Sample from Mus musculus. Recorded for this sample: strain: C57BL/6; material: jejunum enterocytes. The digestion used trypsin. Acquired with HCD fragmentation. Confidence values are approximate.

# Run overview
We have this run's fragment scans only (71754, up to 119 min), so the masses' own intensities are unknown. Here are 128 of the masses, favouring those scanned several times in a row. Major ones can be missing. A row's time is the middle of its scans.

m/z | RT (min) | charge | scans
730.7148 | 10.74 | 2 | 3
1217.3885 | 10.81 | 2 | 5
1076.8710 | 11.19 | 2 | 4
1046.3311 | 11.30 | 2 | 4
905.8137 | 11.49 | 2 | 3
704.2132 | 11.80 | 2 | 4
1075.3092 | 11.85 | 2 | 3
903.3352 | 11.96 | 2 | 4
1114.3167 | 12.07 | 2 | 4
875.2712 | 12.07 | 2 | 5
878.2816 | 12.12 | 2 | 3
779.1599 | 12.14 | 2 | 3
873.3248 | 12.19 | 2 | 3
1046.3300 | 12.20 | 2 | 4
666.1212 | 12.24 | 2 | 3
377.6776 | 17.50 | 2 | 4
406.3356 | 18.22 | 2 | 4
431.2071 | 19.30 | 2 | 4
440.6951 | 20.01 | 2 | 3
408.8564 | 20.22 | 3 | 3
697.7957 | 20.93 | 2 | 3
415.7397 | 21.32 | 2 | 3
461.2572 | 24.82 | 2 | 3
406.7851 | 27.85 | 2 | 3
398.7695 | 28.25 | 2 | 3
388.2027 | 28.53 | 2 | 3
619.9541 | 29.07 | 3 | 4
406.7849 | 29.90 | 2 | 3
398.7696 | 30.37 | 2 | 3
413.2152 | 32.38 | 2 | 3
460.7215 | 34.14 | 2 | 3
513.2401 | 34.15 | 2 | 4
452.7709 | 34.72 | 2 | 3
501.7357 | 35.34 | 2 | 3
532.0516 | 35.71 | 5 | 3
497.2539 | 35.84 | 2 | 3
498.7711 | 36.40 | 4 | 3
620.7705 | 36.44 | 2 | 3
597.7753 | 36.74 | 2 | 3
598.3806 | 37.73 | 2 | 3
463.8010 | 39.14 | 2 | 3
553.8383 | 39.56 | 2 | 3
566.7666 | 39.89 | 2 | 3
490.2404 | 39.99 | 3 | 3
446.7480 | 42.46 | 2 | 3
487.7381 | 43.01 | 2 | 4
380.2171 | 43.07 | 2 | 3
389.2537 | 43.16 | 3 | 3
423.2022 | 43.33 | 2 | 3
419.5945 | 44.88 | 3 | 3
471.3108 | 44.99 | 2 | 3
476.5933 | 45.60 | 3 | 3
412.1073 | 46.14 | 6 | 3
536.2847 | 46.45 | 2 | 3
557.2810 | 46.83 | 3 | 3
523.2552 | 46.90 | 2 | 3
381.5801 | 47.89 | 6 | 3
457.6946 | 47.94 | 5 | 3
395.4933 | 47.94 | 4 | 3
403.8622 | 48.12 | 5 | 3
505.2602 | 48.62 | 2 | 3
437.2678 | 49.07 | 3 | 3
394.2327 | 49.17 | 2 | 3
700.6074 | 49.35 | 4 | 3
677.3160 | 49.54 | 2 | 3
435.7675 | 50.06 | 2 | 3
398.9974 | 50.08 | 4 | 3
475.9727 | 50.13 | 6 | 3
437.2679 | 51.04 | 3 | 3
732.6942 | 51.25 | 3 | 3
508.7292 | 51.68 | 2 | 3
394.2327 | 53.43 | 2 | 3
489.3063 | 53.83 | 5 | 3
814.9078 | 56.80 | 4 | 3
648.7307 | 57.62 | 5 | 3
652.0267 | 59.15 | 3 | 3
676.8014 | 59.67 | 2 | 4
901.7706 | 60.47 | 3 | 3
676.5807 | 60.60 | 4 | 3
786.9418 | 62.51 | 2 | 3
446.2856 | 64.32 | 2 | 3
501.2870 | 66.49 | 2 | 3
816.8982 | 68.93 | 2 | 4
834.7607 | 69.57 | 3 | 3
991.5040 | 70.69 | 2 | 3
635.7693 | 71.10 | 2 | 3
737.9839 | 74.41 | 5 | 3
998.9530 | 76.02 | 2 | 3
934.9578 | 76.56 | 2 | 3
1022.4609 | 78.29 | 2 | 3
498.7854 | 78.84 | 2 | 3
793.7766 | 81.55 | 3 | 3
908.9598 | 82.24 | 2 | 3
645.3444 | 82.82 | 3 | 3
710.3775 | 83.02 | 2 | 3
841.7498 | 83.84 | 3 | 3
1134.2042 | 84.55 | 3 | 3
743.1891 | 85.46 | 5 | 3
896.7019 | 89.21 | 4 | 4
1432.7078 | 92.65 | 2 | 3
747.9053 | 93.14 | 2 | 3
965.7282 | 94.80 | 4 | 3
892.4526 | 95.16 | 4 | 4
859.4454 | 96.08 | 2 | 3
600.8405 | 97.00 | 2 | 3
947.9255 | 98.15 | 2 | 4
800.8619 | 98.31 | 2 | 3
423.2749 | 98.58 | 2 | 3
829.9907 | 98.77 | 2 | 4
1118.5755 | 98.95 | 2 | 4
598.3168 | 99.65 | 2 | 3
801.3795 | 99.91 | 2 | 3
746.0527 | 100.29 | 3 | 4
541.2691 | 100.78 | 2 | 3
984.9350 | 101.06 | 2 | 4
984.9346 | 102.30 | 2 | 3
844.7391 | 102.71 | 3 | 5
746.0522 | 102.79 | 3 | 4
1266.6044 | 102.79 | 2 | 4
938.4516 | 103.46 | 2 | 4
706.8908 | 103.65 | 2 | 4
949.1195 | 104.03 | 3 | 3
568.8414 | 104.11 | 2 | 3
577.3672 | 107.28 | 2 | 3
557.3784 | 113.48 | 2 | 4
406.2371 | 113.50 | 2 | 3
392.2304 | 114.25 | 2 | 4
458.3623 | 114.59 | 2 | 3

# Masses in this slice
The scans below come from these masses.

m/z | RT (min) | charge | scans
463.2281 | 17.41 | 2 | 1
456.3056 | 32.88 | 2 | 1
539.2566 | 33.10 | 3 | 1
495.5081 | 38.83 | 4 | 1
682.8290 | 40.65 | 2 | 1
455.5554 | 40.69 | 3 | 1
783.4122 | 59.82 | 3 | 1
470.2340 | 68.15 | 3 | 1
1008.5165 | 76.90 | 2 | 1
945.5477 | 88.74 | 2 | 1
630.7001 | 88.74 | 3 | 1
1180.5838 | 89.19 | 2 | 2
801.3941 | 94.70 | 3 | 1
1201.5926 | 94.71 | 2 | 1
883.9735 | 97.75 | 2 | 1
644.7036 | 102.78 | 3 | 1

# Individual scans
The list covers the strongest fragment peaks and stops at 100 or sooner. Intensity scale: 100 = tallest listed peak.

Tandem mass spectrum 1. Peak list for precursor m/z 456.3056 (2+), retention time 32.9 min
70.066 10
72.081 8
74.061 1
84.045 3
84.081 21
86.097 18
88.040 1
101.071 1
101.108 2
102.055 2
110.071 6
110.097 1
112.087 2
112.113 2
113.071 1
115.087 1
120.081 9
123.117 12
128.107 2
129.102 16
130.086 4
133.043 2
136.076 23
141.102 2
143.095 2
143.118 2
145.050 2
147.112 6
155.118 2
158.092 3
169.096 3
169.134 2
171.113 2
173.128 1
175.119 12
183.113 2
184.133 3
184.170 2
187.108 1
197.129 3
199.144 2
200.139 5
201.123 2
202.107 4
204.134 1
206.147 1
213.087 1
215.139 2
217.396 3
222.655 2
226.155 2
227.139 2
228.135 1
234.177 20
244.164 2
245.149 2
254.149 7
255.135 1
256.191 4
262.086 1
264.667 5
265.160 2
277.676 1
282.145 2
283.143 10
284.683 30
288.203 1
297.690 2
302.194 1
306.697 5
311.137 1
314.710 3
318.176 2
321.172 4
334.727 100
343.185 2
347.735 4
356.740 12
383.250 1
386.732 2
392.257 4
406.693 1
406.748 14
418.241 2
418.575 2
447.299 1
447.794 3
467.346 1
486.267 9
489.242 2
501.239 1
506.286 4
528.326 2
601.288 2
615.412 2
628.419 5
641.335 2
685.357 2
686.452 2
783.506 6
Ion assignments:
m/z 70.066: imm P
m/z 74.061: imm T
m/z 84.081: imm K-NH3
m/z 86.097: imm L/I
m/z 101.108: a1
m/z 112.087: imm R-NH3
m/z 158.092: y1-NH3
m/z 175.119: y1
m/z 226.155: b2
m/z 288.203: y2
m/z 334.727: y6-H2O^2
m/z 383.250: y7-H2O^2
m/z 392.257: y7^2
m/z 447.299: prec-H2O^2
m/z 447.794: prec-NH3^2
m/z 615.412: y5
m/z 686.452: y6
m/z 783.506: y7
ID: KPATLLLR
Reliability: 0.95

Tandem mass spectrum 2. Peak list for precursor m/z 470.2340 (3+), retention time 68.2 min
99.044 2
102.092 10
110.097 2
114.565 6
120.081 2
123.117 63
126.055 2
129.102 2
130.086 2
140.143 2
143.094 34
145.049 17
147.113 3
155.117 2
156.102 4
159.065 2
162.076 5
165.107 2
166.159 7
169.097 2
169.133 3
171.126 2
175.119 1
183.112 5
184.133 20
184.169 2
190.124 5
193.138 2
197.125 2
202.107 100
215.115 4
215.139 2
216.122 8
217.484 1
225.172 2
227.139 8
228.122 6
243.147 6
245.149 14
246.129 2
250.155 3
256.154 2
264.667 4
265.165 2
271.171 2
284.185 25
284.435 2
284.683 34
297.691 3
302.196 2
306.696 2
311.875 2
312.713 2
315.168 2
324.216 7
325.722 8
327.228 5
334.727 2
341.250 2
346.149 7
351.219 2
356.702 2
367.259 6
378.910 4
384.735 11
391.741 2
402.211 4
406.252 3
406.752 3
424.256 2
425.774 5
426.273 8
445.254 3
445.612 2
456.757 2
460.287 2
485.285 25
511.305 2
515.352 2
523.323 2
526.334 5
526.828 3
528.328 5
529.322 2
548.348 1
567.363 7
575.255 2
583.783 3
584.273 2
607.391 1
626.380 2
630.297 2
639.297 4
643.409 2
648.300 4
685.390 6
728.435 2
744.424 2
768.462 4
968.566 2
Ion assignments: none
ID: unidentified

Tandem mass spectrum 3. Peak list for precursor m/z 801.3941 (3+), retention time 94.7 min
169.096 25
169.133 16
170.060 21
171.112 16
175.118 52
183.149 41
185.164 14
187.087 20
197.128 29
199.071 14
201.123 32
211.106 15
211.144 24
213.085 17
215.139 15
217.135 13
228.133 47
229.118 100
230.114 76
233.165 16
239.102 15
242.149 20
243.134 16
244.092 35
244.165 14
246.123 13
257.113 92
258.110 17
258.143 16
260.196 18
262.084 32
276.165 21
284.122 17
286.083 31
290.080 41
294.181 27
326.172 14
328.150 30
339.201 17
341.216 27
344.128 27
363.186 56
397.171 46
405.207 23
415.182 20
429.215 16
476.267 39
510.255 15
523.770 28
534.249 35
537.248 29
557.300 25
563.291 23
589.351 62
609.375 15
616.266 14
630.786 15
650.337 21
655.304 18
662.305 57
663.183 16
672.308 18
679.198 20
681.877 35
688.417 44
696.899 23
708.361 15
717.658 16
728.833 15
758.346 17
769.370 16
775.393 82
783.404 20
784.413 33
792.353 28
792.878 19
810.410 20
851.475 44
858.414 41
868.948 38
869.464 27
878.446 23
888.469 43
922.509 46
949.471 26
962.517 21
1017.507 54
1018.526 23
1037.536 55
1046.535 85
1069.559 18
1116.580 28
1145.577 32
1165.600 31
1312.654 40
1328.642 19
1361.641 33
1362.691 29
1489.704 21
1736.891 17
Ion assignments:
m/z 175.118: y1
m/z 229.118: a2
m/z 239.102: b2-H2O
m/z 257.113: b2
m/z 258.143: int. VAS
m/z 276.165: y2
m/z 328.150: b3
m/z 397.171: b4-H2O
m/z 405.207: y3
m/z 415.182: b4
m/z 510.255: b5-H2O
m/z 534.249: y4
m/z 662.305: y5
m/z 672.308: b7
m/z 775.393: y6
m/z 888.469: y7
m/z 1017.507: y8
m/z 1145.577: y9
m/z 1361.641: y11
m/z 1489.704: y12
ID: [Acetyl]-DVASLGSQLQDTQELLQEETR
Reliability: 0.85

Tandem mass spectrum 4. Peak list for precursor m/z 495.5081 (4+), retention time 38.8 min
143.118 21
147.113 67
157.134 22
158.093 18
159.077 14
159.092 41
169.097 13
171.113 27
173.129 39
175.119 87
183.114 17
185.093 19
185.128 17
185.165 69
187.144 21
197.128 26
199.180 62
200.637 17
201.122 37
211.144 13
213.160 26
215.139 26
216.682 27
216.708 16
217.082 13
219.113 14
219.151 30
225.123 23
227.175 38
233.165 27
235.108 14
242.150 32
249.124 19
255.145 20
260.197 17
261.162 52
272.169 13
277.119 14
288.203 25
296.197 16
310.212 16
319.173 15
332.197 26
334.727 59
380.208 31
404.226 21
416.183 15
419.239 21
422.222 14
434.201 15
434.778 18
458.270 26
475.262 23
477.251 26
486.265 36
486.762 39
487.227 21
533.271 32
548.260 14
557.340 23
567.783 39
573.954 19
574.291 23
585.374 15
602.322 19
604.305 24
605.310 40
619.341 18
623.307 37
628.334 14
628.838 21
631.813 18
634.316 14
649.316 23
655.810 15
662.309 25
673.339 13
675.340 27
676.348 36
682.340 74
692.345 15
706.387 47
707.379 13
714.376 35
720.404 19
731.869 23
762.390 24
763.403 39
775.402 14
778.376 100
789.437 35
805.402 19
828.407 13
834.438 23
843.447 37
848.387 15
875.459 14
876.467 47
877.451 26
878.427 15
Ion assignments:
m/z 158.093: y1-NH3
m/z 175.119: y1
m/z 242.150: b3
m/z 422.222: y7^2
m/z 477.251: y8-H2O^2
m/z 567.783: y9^2
m/z 602.322: y5-NH3
m/z 619.341: y5
m/z 623.307: y10-NH3^2
m/z 631.813: y10^2
m/z 673.339: y11-H2O^2
m/z 682.340: y11^2
m/z 706.387: y6
m/z 731.869: y12^2
m/z 805.402: y13^2
m/z 843.447: y7
ID: GAIQFVTQYQHSSTQKR
Reliability: 0.99

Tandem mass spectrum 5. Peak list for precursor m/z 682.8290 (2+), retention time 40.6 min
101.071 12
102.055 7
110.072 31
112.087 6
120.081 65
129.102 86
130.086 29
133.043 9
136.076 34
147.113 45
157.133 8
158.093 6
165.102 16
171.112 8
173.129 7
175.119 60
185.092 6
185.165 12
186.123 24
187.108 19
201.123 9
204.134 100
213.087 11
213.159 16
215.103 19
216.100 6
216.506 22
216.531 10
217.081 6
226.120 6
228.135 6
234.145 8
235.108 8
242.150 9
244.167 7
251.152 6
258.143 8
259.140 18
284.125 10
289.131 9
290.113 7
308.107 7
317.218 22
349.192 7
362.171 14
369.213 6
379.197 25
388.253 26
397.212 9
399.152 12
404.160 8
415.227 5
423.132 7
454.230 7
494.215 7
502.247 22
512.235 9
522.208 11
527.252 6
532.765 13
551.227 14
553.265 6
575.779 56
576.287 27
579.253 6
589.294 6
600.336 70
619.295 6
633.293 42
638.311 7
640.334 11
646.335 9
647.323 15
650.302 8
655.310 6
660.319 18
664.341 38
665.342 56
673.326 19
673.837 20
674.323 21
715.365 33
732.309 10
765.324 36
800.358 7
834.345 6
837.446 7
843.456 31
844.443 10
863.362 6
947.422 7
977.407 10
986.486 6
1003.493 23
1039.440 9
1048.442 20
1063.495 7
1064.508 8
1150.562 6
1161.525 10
Ion assignments:
m/z 120.081: imm F
m/z 129.102: y1-H2O
m/z 130.086: y1-NH3
m/z 133.043: imm C(cam)
m/z 147.113: y1
m/z 171.112: int. IG
m/z 185.092: int. DP-CO
m/z 186.123: y2-H2O
m/z 187.108: a2
m/z 204.134: y2
m/z 213.087: int. DP
m/z 215.103: b2
m/z 242.150: int. AIG
m/z 284.125: int. PDA
m/z 289.131: int. C[Carbamidomethyl]K
m/z 308.107: int. FC[Carbamidomethyl]
m/z 317.218: y3
m/z 362.171: b3
m/z 388.253: y4
m/z 399.152: int. DPDA
m/z 404.160: int. C[Carbamidomethyl]KD
m/z 423.132: int. DFC[Carbamidomethyl]
m/z 454.230: int. PDAIG
m/z 502.247: y9^2
m/z 522.208: b4
m/z 551.227: int. DFC[Carbamidomethyl]K
m/z 575.779: y10^2
m/z 600.336: y6
m/z 633.293: y11^2
m/z 650.302: b5
m/z 674.323: prec-NH3^2
m/z 715.365: y7
m/z 765.324: b6
m/z 843.456: y8
m/z 977.407: b8
m/z 1003.493: y9
m/z 1048.442: b9
m/z 1150.562: y10
m/z 1161.525: b10
ID: VDFC[Carbamidomethyl]KDPDAIGK
Reliability: 0.99

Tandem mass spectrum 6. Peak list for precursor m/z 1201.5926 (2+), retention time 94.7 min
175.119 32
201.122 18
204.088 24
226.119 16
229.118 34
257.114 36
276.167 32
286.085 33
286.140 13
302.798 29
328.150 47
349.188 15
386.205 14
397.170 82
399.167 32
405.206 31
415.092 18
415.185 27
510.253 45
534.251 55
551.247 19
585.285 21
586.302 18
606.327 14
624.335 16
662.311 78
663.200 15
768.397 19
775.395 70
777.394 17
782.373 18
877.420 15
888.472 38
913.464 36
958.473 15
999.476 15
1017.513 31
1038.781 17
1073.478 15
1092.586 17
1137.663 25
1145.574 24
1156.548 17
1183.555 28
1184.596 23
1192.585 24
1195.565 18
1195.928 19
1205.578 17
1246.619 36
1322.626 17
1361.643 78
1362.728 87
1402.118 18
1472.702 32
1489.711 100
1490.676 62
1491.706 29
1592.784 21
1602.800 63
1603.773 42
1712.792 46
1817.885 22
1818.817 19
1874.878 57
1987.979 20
The same neutral mass as scan 3, in a different charge state and at about the same time. Shared peaks include that scan's y4, y5, y6, y7, y8, y9, y11 and y12.
Ion assignments:
m/z 175.119: y1
m/z 201.122: int. SL
m/z 229.118: a2
m/z 257.114: b2
m/z 276.167: y2
m/z 328.150: b3
m/z 386.205: int. LGSQ
m/z 397.170: b4-H2O
m/z 405.206: y3
m/z 415.185: b4
m/z 510.253: b5-H2O
m/z 534.251: y4
m/z 585.285: b6
m/z 662.311: y5
m/z 775.395: y6
m/z 782.373: b8-H2O
m/z 888.472: y7
m/z 913.464: b9
m/z 1017.513: y8
m/z 1145.574: y9
m/z 1156.548: b11
m/z 1192.585: prec-H2O^2
m/z 1246.619: y10
m/z 1361.643: y11
m/z 1472.702: y12-NH3
m/z 1489.711: y12
m/z 1602.800: y13
m/z 1817.885: y15
m/z 1874.878: y16
m/z 1987.979: y17
ID: [Acetyl]-DVASLGSQLQDTQELLQEETR
Reliability: 0.75

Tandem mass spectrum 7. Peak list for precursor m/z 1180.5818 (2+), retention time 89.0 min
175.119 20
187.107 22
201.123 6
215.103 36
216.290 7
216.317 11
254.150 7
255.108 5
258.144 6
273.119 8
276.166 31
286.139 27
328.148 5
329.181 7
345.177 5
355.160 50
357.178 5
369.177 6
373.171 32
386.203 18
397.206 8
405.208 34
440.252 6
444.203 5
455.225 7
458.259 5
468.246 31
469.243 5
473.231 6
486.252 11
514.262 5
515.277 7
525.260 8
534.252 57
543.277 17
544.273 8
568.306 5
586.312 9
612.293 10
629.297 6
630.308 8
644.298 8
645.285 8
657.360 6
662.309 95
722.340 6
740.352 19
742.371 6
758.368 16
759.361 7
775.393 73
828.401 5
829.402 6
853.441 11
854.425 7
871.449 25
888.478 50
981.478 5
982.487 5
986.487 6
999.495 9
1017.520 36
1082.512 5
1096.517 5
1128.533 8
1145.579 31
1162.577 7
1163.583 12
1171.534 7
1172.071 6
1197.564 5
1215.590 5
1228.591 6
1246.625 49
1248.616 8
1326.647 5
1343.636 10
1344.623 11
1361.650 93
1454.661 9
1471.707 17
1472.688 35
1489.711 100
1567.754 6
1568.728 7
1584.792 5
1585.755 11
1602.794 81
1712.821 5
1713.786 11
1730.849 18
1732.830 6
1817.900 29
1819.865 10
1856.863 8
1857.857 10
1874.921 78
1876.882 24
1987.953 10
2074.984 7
Compared with scan 3, this peptide measures about 42.01 Da lighter. Shared peaks include that scan's y4, y5, y6, y7, y8, y9, y11 and y12. Moved by the same mass: scan 3's b2 to 215.103, b3 to 286.139, b4 to 373.171, b7 to 630.308.
Ion assignments:
m/z 175.119: y1
m/z 187.107: a2
m/z 201.123: int. SL
m/z 215.103: b2
m/z 255.108: int. GSQ-H2O
m/z 258.144: a3
m/z 273.119: int. GSQ
m/z 276.166: y2
m/z 286.139: b3
m/z 329.181: int. SQL
m/z 345.177: a4
m/z 355.160: b4-H2O
m/z 357.178: int. LQD
m/z 373.171: b4
m/z 386.203: int. LGSQ
m/z 405.208: y3
m/z 458.259: a5
m/z 468.246: b5-H2O
m/z 486.252: b5
m/z 525.260: b6-H2O
m/z 534.252: y4
m/z 543.277: b6
m/z 612.293: b7-H2O
m/z 630.308: b7
m/z 644.298: y5-H2O
m/z 645.285: y5-NH3
m/z 662.309: y5
m/z 740.352: b8-H2O
m/z 758.368: b8
m/z 775.393: y6
m/z 853.441: b9-H2O
m/z 854.425: b9-NH3
m/z 871.449: b9
m/z 888.478: y7
m/z 982.487: b10-NH3
m/z 1017.520: y8
m/z 1096.517: b11-H2O
m/z 1145.579: y9
m/z 1172.071: prec-NH3^2
m/z 1197.564: b12-H2O
m/z 1215.590: b12
m/z 1246.625: y10
m/z 1343.636: b13
m/z 1344.623: y11-NH3
m/z 1361.650: y11
m/z 1454.661: b14-H2O
m/z 1471.707: y12-H2O
m/z 1472.688: b14
m/z 1489.711: y12
m/z 1567.754: b15-H2O
m/z 1568.728: b15-NH3
m/z 1584.792: y13-H2O
m/z 1585.755: b15
m/z 1602.794: y13
m/z 1730.849: y14
m/z 1817.900: y15
m/z 1874.921: y16
ID: DVASLGSQLQDTQELLQEETR
Reliability: 0.99

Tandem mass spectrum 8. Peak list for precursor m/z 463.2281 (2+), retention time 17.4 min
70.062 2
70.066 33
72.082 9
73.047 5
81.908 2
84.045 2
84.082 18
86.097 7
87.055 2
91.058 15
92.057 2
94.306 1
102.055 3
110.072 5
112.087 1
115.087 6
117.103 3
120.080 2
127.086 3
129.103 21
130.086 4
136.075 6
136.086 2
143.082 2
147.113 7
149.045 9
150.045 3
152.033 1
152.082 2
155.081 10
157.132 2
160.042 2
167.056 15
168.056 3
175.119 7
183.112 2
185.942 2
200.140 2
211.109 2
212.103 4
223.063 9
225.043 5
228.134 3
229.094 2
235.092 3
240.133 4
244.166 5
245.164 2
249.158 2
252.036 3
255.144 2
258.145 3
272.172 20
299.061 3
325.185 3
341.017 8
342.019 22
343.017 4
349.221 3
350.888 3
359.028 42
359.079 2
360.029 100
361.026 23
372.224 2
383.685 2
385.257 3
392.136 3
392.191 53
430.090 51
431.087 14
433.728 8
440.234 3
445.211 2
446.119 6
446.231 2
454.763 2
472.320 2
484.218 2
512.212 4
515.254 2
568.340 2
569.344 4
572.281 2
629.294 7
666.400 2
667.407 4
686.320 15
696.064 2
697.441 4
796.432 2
Ion assignments:
m/z 70.066: imm P
m/z 84.045: imm E-H2O
m/z 102.055: imm E
m/z 112.087: imm R-NH3
m/z 115.087: a2
m/z 143.082: b2
m/z 175.119: y1
m/z 212.103: int. PGG
m/z 229.094: int. GGGG
m/z 240.133: b3
m/z 255.144: y2-NH3
m/z 272.172: y2
m/z 392.191: y9^2
m/z 515.254: y5
m/z 572.281: y6
m/z 629.294: y7
m/z 686.320: y8
ID: AAPGGGGGEPR
Reliability: 0.99

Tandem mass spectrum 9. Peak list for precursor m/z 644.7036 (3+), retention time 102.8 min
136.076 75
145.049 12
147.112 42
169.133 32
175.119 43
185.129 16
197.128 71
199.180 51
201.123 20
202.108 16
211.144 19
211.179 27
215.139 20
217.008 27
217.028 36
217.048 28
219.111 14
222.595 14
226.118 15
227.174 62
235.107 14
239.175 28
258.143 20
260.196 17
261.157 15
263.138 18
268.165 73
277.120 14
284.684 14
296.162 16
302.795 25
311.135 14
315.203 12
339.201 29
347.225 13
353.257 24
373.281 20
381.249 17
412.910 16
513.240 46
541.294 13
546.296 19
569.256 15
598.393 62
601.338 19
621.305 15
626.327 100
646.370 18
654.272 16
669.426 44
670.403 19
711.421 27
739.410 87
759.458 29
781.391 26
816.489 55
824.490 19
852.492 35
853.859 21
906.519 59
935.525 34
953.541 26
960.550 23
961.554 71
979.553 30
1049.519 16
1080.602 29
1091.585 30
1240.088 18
Ion assignments:
m/z 136.076: imm Y
m/z 147.112: y1
m/z 260.196: y2
m/z 339.201: int. PQL
m/z 373.281: y3
m/z 513.240: b5
m/z 598.393: y5
m/z 626.327: b6
m/z 669.426: y6
m/z 739.410: b7
m/z 816.489: y7
m/z 852.492: b8
m/z 935.525: b9-H2O
m/z 953.541: b9
m/z 979.553: y8
m/z 1080.602: y9
ID: [Acetyl]-RAGADIIITYFAPQLLK
Reliability: 0.75

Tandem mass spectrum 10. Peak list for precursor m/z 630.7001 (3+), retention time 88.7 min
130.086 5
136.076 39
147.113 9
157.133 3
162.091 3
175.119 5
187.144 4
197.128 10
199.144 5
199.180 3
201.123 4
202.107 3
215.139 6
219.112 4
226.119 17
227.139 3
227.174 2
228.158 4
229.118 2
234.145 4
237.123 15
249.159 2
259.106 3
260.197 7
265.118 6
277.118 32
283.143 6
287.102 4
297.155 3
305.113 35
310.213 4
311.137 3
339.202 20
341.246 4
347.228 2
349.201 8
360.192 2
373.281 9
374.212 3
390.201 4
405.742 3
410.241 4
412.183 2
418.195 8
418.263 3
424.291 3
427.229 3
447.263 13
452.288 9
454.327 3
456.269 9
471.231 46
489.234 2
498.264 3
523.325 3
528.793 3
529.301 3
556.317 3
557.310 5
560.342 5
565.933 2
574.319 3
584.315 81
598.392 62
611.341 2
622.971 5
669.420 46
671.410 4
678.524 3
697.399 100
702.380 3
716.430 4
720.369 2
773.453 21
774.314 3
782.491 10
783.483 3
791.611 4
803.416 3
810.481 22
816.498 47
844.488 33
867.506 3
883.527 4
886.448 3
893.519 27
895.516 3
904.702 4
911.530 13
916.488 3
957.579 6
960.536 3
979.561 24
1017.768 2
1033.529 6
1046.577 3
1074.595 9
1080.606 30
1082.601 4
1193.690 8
Ion assignments:
m/z 130.086: y1-NH3
m/z 136.076: imm Y
m/z 147.113: y1
m/z 187.144: y3^2
m/z 197.128: int. IT-H2O
m/z 199.180: int. II-CO
m/z 201.123: int. DI-CO
m/z 215.139: int. IT
m/z 219.112: int. FA
m/z 226.119: int. PQ
m/z 227.174: int. II
m/z 229.118: int. DI
m/z 237.123: int. TY-CO
m/z 260.197: y2
m/z 265.118: int. TY
m/z 283.143: int. YF-CO
m/z 297.155: int. APQ
m/z 311.137: int. YF
m/z 339.202: int. PQL
m/z 349.201: b7^2
m/z 373.281: y3
m/z 405.742: b8^2
m/z 410.241: int. APQL
m/z 412.183: int. TYF
m/z 447.263: b9-H2O^2
m/z 452.288: int. PQLL
m/z 456.269: b9^2
m/z 471.231: b5
m/z 528.793: b10-H2O^2
m/z 556.317: a6
m/z 584.315: b6
m/z 598.392: y5
m/z 697.399: b7
m/z 782.491: a8
m/z 810.481: b8
m/z 816.498: y7
m/z 893.519: b9-H2O
m/z 911.530: b9
m/z 979.561: y8
m/z 1074.595: b10
m/z 1080.606: y9
m/z 1193.690: y10
ID: RAGADIIITYFAPQLLK
Reliability: 0.99

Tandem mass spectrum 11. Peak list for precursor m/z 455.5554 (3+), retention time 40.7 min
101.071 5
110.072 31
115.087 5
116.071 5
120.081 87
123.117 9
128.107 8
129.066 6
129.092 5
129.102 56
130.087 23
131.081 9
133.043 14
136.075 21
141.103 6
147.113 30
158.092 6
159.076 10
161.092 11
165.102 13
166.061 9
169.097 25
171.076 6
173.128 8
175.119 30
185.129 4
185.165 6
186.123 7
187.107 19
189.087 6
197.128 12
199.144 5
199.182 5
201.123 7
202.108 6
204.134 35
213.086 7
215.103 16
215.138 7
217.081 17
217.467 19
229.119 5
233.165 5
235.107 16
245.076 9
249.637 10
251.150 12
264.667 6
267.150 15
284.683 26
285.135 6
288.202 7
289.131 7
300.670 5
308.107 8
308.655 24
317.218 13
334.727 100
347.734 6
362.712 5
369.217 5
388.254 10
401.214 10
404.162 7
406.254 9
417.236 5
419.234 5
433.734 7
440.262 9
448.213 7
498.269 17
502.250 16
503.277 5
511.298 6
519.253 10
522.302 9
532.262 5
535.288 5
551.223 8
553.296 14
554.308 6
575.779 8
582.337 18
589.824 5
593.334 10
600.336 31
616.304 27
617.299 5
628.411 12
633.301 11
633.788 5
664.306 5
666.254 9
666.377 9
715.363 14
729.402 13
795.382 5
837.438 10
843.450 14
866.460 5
Same neutral mass as scan 5, at another charge and at about the same time. Recurring here: scan 5's y3, y4, y6, y7, y8, y9^2, y10^2 and y11^2.
Ion assignments:
m/z 120.081: imm F
m/z 129.102: y1-H2O
m/z 130.087: y1-NH3
m/z 133.043: imm C(cam)
m/z 147.113: y1
m/z 186.123: y2-H2O
m/z 187.107: a2
m/z 204.134: y2
m/z 215.103: b2
m/z 300.670: y6^2
m/z 317.218: y3
m/z 388.254: y4
m/z 404.162: int. C[Carbamidomethyl]KD
m/z 502.250: y9^2
m/z 503.277: y5
m/z 575.779: y10^2
m/z 600.336: y6
m/z 633.301: y11^2
m/z 715.363: y7
m/z 843.450: y8
ID: VDFC[Carbamidomethyl]KDPDAIGK
Reliability: 0.99

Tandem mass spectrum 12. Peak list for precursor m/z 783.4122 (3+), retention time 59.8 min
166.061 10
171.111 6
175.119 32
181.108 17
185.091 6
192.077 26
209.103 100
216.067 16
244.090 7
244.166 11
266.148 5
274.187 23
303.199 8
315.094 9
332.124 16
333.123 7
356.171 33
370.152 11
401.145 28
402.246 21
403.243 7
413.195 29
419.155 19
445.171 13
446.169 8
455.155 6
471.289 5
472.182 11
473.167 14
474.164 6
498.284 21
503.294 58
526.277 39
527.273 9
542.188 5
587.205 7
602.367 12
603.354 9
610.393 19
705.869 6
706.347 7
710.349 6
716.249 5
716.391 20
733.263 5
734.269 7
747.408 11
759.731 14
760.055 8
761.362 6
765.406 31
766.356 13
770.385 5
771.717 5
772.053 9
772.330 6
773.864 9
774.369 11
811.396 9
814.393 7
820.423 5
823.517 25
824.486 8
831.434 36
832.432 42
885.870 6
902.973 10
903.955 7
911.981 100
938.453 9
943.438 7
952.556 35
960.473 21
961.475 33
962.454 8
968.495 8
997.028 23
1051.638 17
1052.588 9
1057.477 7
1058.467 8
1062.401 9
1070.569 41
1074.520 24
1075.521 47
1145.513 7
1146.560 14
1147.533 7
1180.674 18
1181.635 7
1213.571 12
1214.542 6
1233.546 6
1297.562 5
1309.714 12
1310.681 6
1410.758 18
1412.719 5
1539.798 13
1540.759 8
Ion assignments:
m/z 181.108: a2
m/z 209.103: b2
m/z 303.199: y3
m/z 356.171: b3
m/z 413.195: b4
m/z 498.284: a5
m/z 526.277: b5
m/z 610.393: y6
m/z 759.731: y21^3
m/z 823.517: y8
m/z 902.973: y17-H2O^2
m/z 911.981: y17^2
m/z 952.556: y9
m/z 997.028: y19^2
m/z 1051.638: y10
m/z 1070.569: y20^2
m/z 1180.674: y11
m/z 1309.714: y12
m/z 1410.758: y13
m/z 1539.798: y14
ID: AHFGLPSVETEEVEGRPPIGVK
Reliability: 0.99

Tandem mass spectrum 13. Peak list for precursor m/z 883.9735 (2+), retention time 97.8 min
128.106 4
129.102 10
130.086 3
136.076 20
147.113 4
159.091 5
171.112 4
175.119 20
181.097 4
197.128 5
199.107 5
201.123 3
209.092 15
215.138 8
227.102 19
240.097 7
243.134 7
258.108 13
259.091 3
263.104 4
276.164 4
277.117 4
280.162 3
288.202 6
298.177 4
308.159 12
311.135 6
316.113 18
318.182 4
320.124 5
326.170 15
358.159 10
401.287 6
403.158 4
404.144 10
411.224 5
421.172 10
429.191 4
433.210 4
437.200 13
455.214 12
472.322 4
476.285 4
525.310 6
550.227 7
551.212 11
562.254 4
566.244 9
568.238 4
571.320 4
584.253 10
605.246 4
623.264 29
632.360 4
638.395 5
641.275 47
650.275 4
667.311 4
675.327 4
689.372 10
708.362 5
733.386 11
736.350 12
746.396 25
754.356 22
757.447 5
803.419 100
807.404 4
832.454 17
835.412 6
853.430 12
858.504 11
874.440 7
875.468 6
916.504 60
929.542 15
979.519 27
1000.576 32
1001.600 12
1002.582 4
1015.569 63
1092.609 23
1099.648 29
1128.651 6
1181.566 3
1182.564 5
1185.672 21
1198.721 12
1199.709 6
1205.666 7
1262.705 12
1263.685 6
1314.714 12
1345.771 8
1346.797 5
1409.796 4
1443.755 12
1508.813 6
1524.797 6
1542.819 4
Ion assignments:
m/z 175.119: y1
m/z 215.138: a2
m/z 243.134: b2
m/z 276.164: y2
m/z 358.159: b3
m/z 476.285: y4
m/z 562.254: b5
m/z 675.327: b6
m/z 733.386: y6
m/z 832.454: y7
m/z 875.468: prec-NH3^2
m/z 979.519: y8
m/z 1092.609: y9
m/z 1205.666: y10
m/z 1262.705: y11
m/z 1409.796: y12
m/z 1524.797: y13
ID: IEDFGLLFVQESITR
Reliability: 0.99
Likely co-fragmented peptide: QEYFVVAATLQDIIR, 2+, precursor 883.48. Ions: b2 258.108, y2 288.202, y3 401.287, b3 421.172, b4 568.238, b5 667.311, y7 858.504, y8 929.542, y9 1000.576, y10 1099.648, y11 1198.721

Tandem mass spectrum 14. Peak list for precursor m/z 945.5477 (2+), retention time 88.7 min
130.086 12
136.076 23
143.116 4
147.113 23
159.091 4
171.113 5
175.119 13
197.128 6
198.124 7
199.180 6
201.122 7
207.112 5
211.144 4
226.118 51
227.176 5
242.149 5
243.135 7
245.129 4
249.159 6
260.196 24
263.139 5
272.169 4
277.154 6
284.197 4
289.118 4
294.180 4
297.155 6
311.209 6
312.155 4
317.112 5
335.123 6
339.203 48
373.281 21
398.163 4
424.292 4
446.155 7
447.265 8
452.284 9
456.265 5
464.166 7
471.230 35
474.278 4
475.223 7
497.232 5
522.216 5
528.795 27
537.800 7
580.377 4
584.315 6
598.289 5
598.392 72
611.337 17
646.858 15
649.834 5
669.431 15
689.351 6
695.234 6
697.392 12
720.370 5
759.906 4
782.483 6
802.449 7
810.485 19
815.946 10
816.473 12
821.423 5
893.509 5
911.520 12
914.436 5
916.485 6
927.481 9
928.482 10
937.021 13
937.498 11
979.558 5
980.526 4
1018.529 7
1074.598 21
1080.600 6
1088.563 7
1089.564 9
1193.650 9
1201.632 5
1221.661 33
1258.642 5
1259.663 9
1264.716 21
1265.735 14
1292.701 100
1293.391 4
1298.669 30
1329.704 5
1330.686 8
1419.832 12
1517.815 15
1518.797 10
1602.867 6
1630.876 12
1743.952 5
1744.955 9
Same neutral mass as scan 10, in a different charge state and at about the same time. The peaks in common include that scan's b9^2, b10, y1, y2, y3, y5, y8 and y9.
Ion assignments:
m/z 130.086: y1-NH3
m/z 136.076: imm Y
m/z 147.113: y1
m/z 198.124: int. PQ-CO
m/z 199.180: int. II-CO
m/z 226.118: int. PQ
m/z 227.176: int. II
m/z 242.149: int. QL
m/z 260.196: y2
m/z 297.155: int. APQ
m/z 339.203: int. PQL
m/z 373.281: y3
m/z 447.265: b9-H2O^2
m/z 452.284: int. PQLL
m/z 456.265: b9^2
m/z 471.230: b5
m/z 528.795: b10-H2O^2
m/z 537.800: b10^2
m/z 584.315: b6
m/z 598.392: y5
m/z 611.337: b11^2
m/z 646.858: b12^2
m/z 669.431: y6
m/z 697.392: b7
m/z 782.483: a8
m/z 810.485: b8
m/z 815.946: b15^2
m/z 893.509: b9-H2O
m/z 911.520: b9
m/z 937.021: prec-NH3^2
m/z 979.558: y8
m/z 1074.598: b10
m/z 1080.600: y9
m/z 1221.661: b11
m/z 1292.701: b12
m/z 1517.815: b14
m/z 1630.876: b15
m/z 1743.952: b16
m/z 1744.955: b16 isotope
ID: RAGADIIITYFAPQLLK
Reliability: 0.99

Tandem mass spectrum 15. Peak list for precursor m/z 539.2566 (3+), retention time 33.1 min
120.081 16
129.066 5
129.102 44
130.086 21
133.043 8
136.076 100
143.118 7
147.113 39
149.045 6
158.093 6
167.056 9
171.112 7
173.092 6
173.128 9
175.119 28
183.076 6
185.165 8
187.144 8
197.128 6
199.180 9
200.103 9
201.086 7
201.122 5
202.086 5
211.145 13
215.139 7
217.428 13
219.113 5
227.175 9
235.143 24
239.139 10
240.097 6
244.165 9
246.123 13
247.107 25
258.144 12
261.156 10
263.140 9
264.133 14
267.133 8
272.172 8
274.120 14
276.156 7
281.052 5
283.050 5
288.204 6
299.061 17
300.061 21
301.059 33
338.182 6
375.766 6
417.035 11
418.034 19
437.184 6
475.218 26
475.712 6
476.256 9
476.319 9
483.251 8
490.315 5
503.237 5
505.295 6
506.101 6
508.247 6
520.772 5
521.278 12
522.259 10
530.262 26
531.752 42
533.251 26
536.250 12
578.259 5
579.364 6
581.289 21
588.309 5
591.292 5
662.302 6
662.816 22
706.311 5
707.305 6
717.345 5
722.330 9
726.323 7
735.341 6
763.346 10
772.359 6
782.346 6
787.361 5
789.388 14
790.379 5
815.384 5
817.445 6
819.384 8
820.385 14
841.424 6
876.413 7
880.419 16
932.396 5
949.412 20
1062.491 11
Ion assignments:
m/z 129.102: y1-H2O
m/z 130.086: y1-NH3
m/z 133.043: imm C(cam)
m/z 136.076: imm Y
m/z 147.113: y1
m/z 258.144: y2-H2O
m/z 264.133: a2
m/z 274.120: b2-H2O
m/z 276.156: y2
m/z 437.184: b3-H2O
m/z 475.218: y7^2
m/z 531.752: y8^2
m/z 533.251: prec-H2O^3
m/z 536.250: b4-H2O
m/z 581.289: y9^2
m/z 662.302: b10-NH3^2
m/z 662.816: y10^2
m/z 726.323: b11-H2O^2
m/z 735.341: b11^2
m/z 772.359: y6-NH3
m/z 789.388: y6
m/z 932.396: y7-NH3
m/z 949.412: y7
m/z 1062.491: y8
ID: QYYVLC[Carbamidomethyl]NNREEK
Reliability: 0.99

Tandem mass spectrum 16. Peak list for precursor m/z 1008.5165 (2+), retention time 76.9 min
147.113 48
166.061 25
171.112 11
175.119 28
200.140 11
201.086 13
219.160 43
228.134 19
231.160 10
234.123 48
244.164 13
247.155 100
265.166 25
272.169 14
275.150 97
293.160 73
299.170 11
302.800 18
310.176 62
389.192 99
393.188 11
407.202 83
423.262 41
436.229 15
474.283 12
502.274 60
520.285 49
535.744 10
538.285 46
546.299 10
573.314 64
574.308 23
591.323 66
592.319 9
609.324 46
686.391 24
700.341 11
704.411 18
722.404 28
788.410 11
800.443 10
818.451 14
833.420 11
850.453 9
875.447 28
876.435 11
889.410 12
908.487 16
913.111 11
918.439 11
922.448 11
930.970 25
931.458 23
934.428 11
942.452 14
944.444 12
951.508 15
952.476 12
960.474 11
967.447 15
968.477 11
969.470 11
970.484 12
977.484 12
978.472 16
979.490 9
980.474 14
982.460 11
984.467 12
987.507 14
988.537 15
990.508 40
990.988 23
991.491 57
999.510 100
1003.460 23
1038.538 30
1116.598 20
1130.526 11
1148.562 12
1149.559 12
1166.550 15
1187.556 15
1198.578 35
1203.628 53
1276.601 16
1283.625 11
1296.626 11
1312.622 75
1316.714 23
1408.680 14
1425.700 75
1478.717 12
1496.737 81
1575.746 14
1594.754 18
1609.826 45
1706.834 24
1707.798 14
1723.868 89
Ion assignments:
m/z 147.113: y1
m/z 200.140: int. NL-CO
m/z 228.134: int. NL
m/z 265.166: a2
m/z 275.150: b2-H2O
m/z 293.160: b2
m/z 299.170: int. NLA
m/z 310.176: y2
m/z 389.192: b3-H2O
m/z 407.202: b3
m/z 423.262: y3
m/z 436.229: int. HNLA
m/z 502.274: b4-H2O
m/z 520.285: b4
m/z 538.285: y4
m/z 573.314: b5-H2O
m/z 574.308: b5-NH3
m/z 591.323: b5
m/z 609.324: y5
m/z 686.391: b6-H2O
m/z 704.411: b6
m/z 722.404: y6
m/z 800.443: b7-H2O
m/z 818.451: b7
m/z 850.453: y7
m/z 922.448: y16-NH3^2
m/z 930.970: y16^2
m/z 951.508: y8
m/z 960.474: b8-H2O
m/z 978.472: b8
m/z 999.510: prec-H2O^2
m/z 1038.538: y9
m/z 1148.562: b10-H2O
m/z 1149.559: b10-H2O isotope
m/z 1166.550: b10
m/z 1198.578: y10
m/z 1276.601: b11-H2O
m/z 1312.622: y11
m/z 1408.680: y12-NH3
m/z 1425.700: y12
m/z 1478.717: b13
m/z 1496.737: y13
m/z 1575.746: b14-H2O
m/z 1609.826: y14
m/z 1706.834: b15
m/z 1723.868: y15
ID: [Acetyl]-IHNLALNC[Carbamidomethyl]STQLADLYK
Reliability: 0.90

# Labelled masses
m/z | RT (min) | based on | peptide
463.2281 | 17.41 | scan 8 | AAPGGGGGEPR
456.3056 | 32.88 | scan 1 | KPATLLLR
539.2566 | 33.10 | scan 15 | QYYVLC[Carbamidomethyl]NNREEK
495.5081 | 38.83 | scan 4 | GAIQFVTQYQHSSTQKR
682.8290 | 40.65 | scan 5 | VDFC[Carbamidomethyl]KDPDAIGK
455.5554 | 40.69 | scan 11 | VDFC[Carbamidomethyl]KDPDAIGK
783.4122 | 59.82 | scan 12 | AHFGLPSVETEEVEGRPPIGVK
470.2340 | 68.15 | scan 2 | no label
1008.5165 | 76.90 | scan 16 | [Acetyl]-IHNLALNC[Carbamidomethyl]STQLADLYK
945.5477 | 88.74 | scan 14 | RAGADIIITYFAPQLLK
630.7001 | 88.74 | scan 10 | RAGADIIITYFAPQLLK
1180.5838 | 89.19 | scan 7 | DVASLGSQLQDTQELLQEETR
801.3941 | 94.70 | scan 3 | [Acetyl]-DVASLGSQLQDTQELLQEETR
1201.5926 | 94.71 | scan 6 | [Acetyl]-DVASLGSQLQDTQELLQEETR (uncertain)
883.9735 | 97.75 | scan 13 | IEDFGLLFVQESITR
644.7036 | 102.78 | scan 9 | [Acetyl]-RAGADIIITYFAPQLLK (uncertain)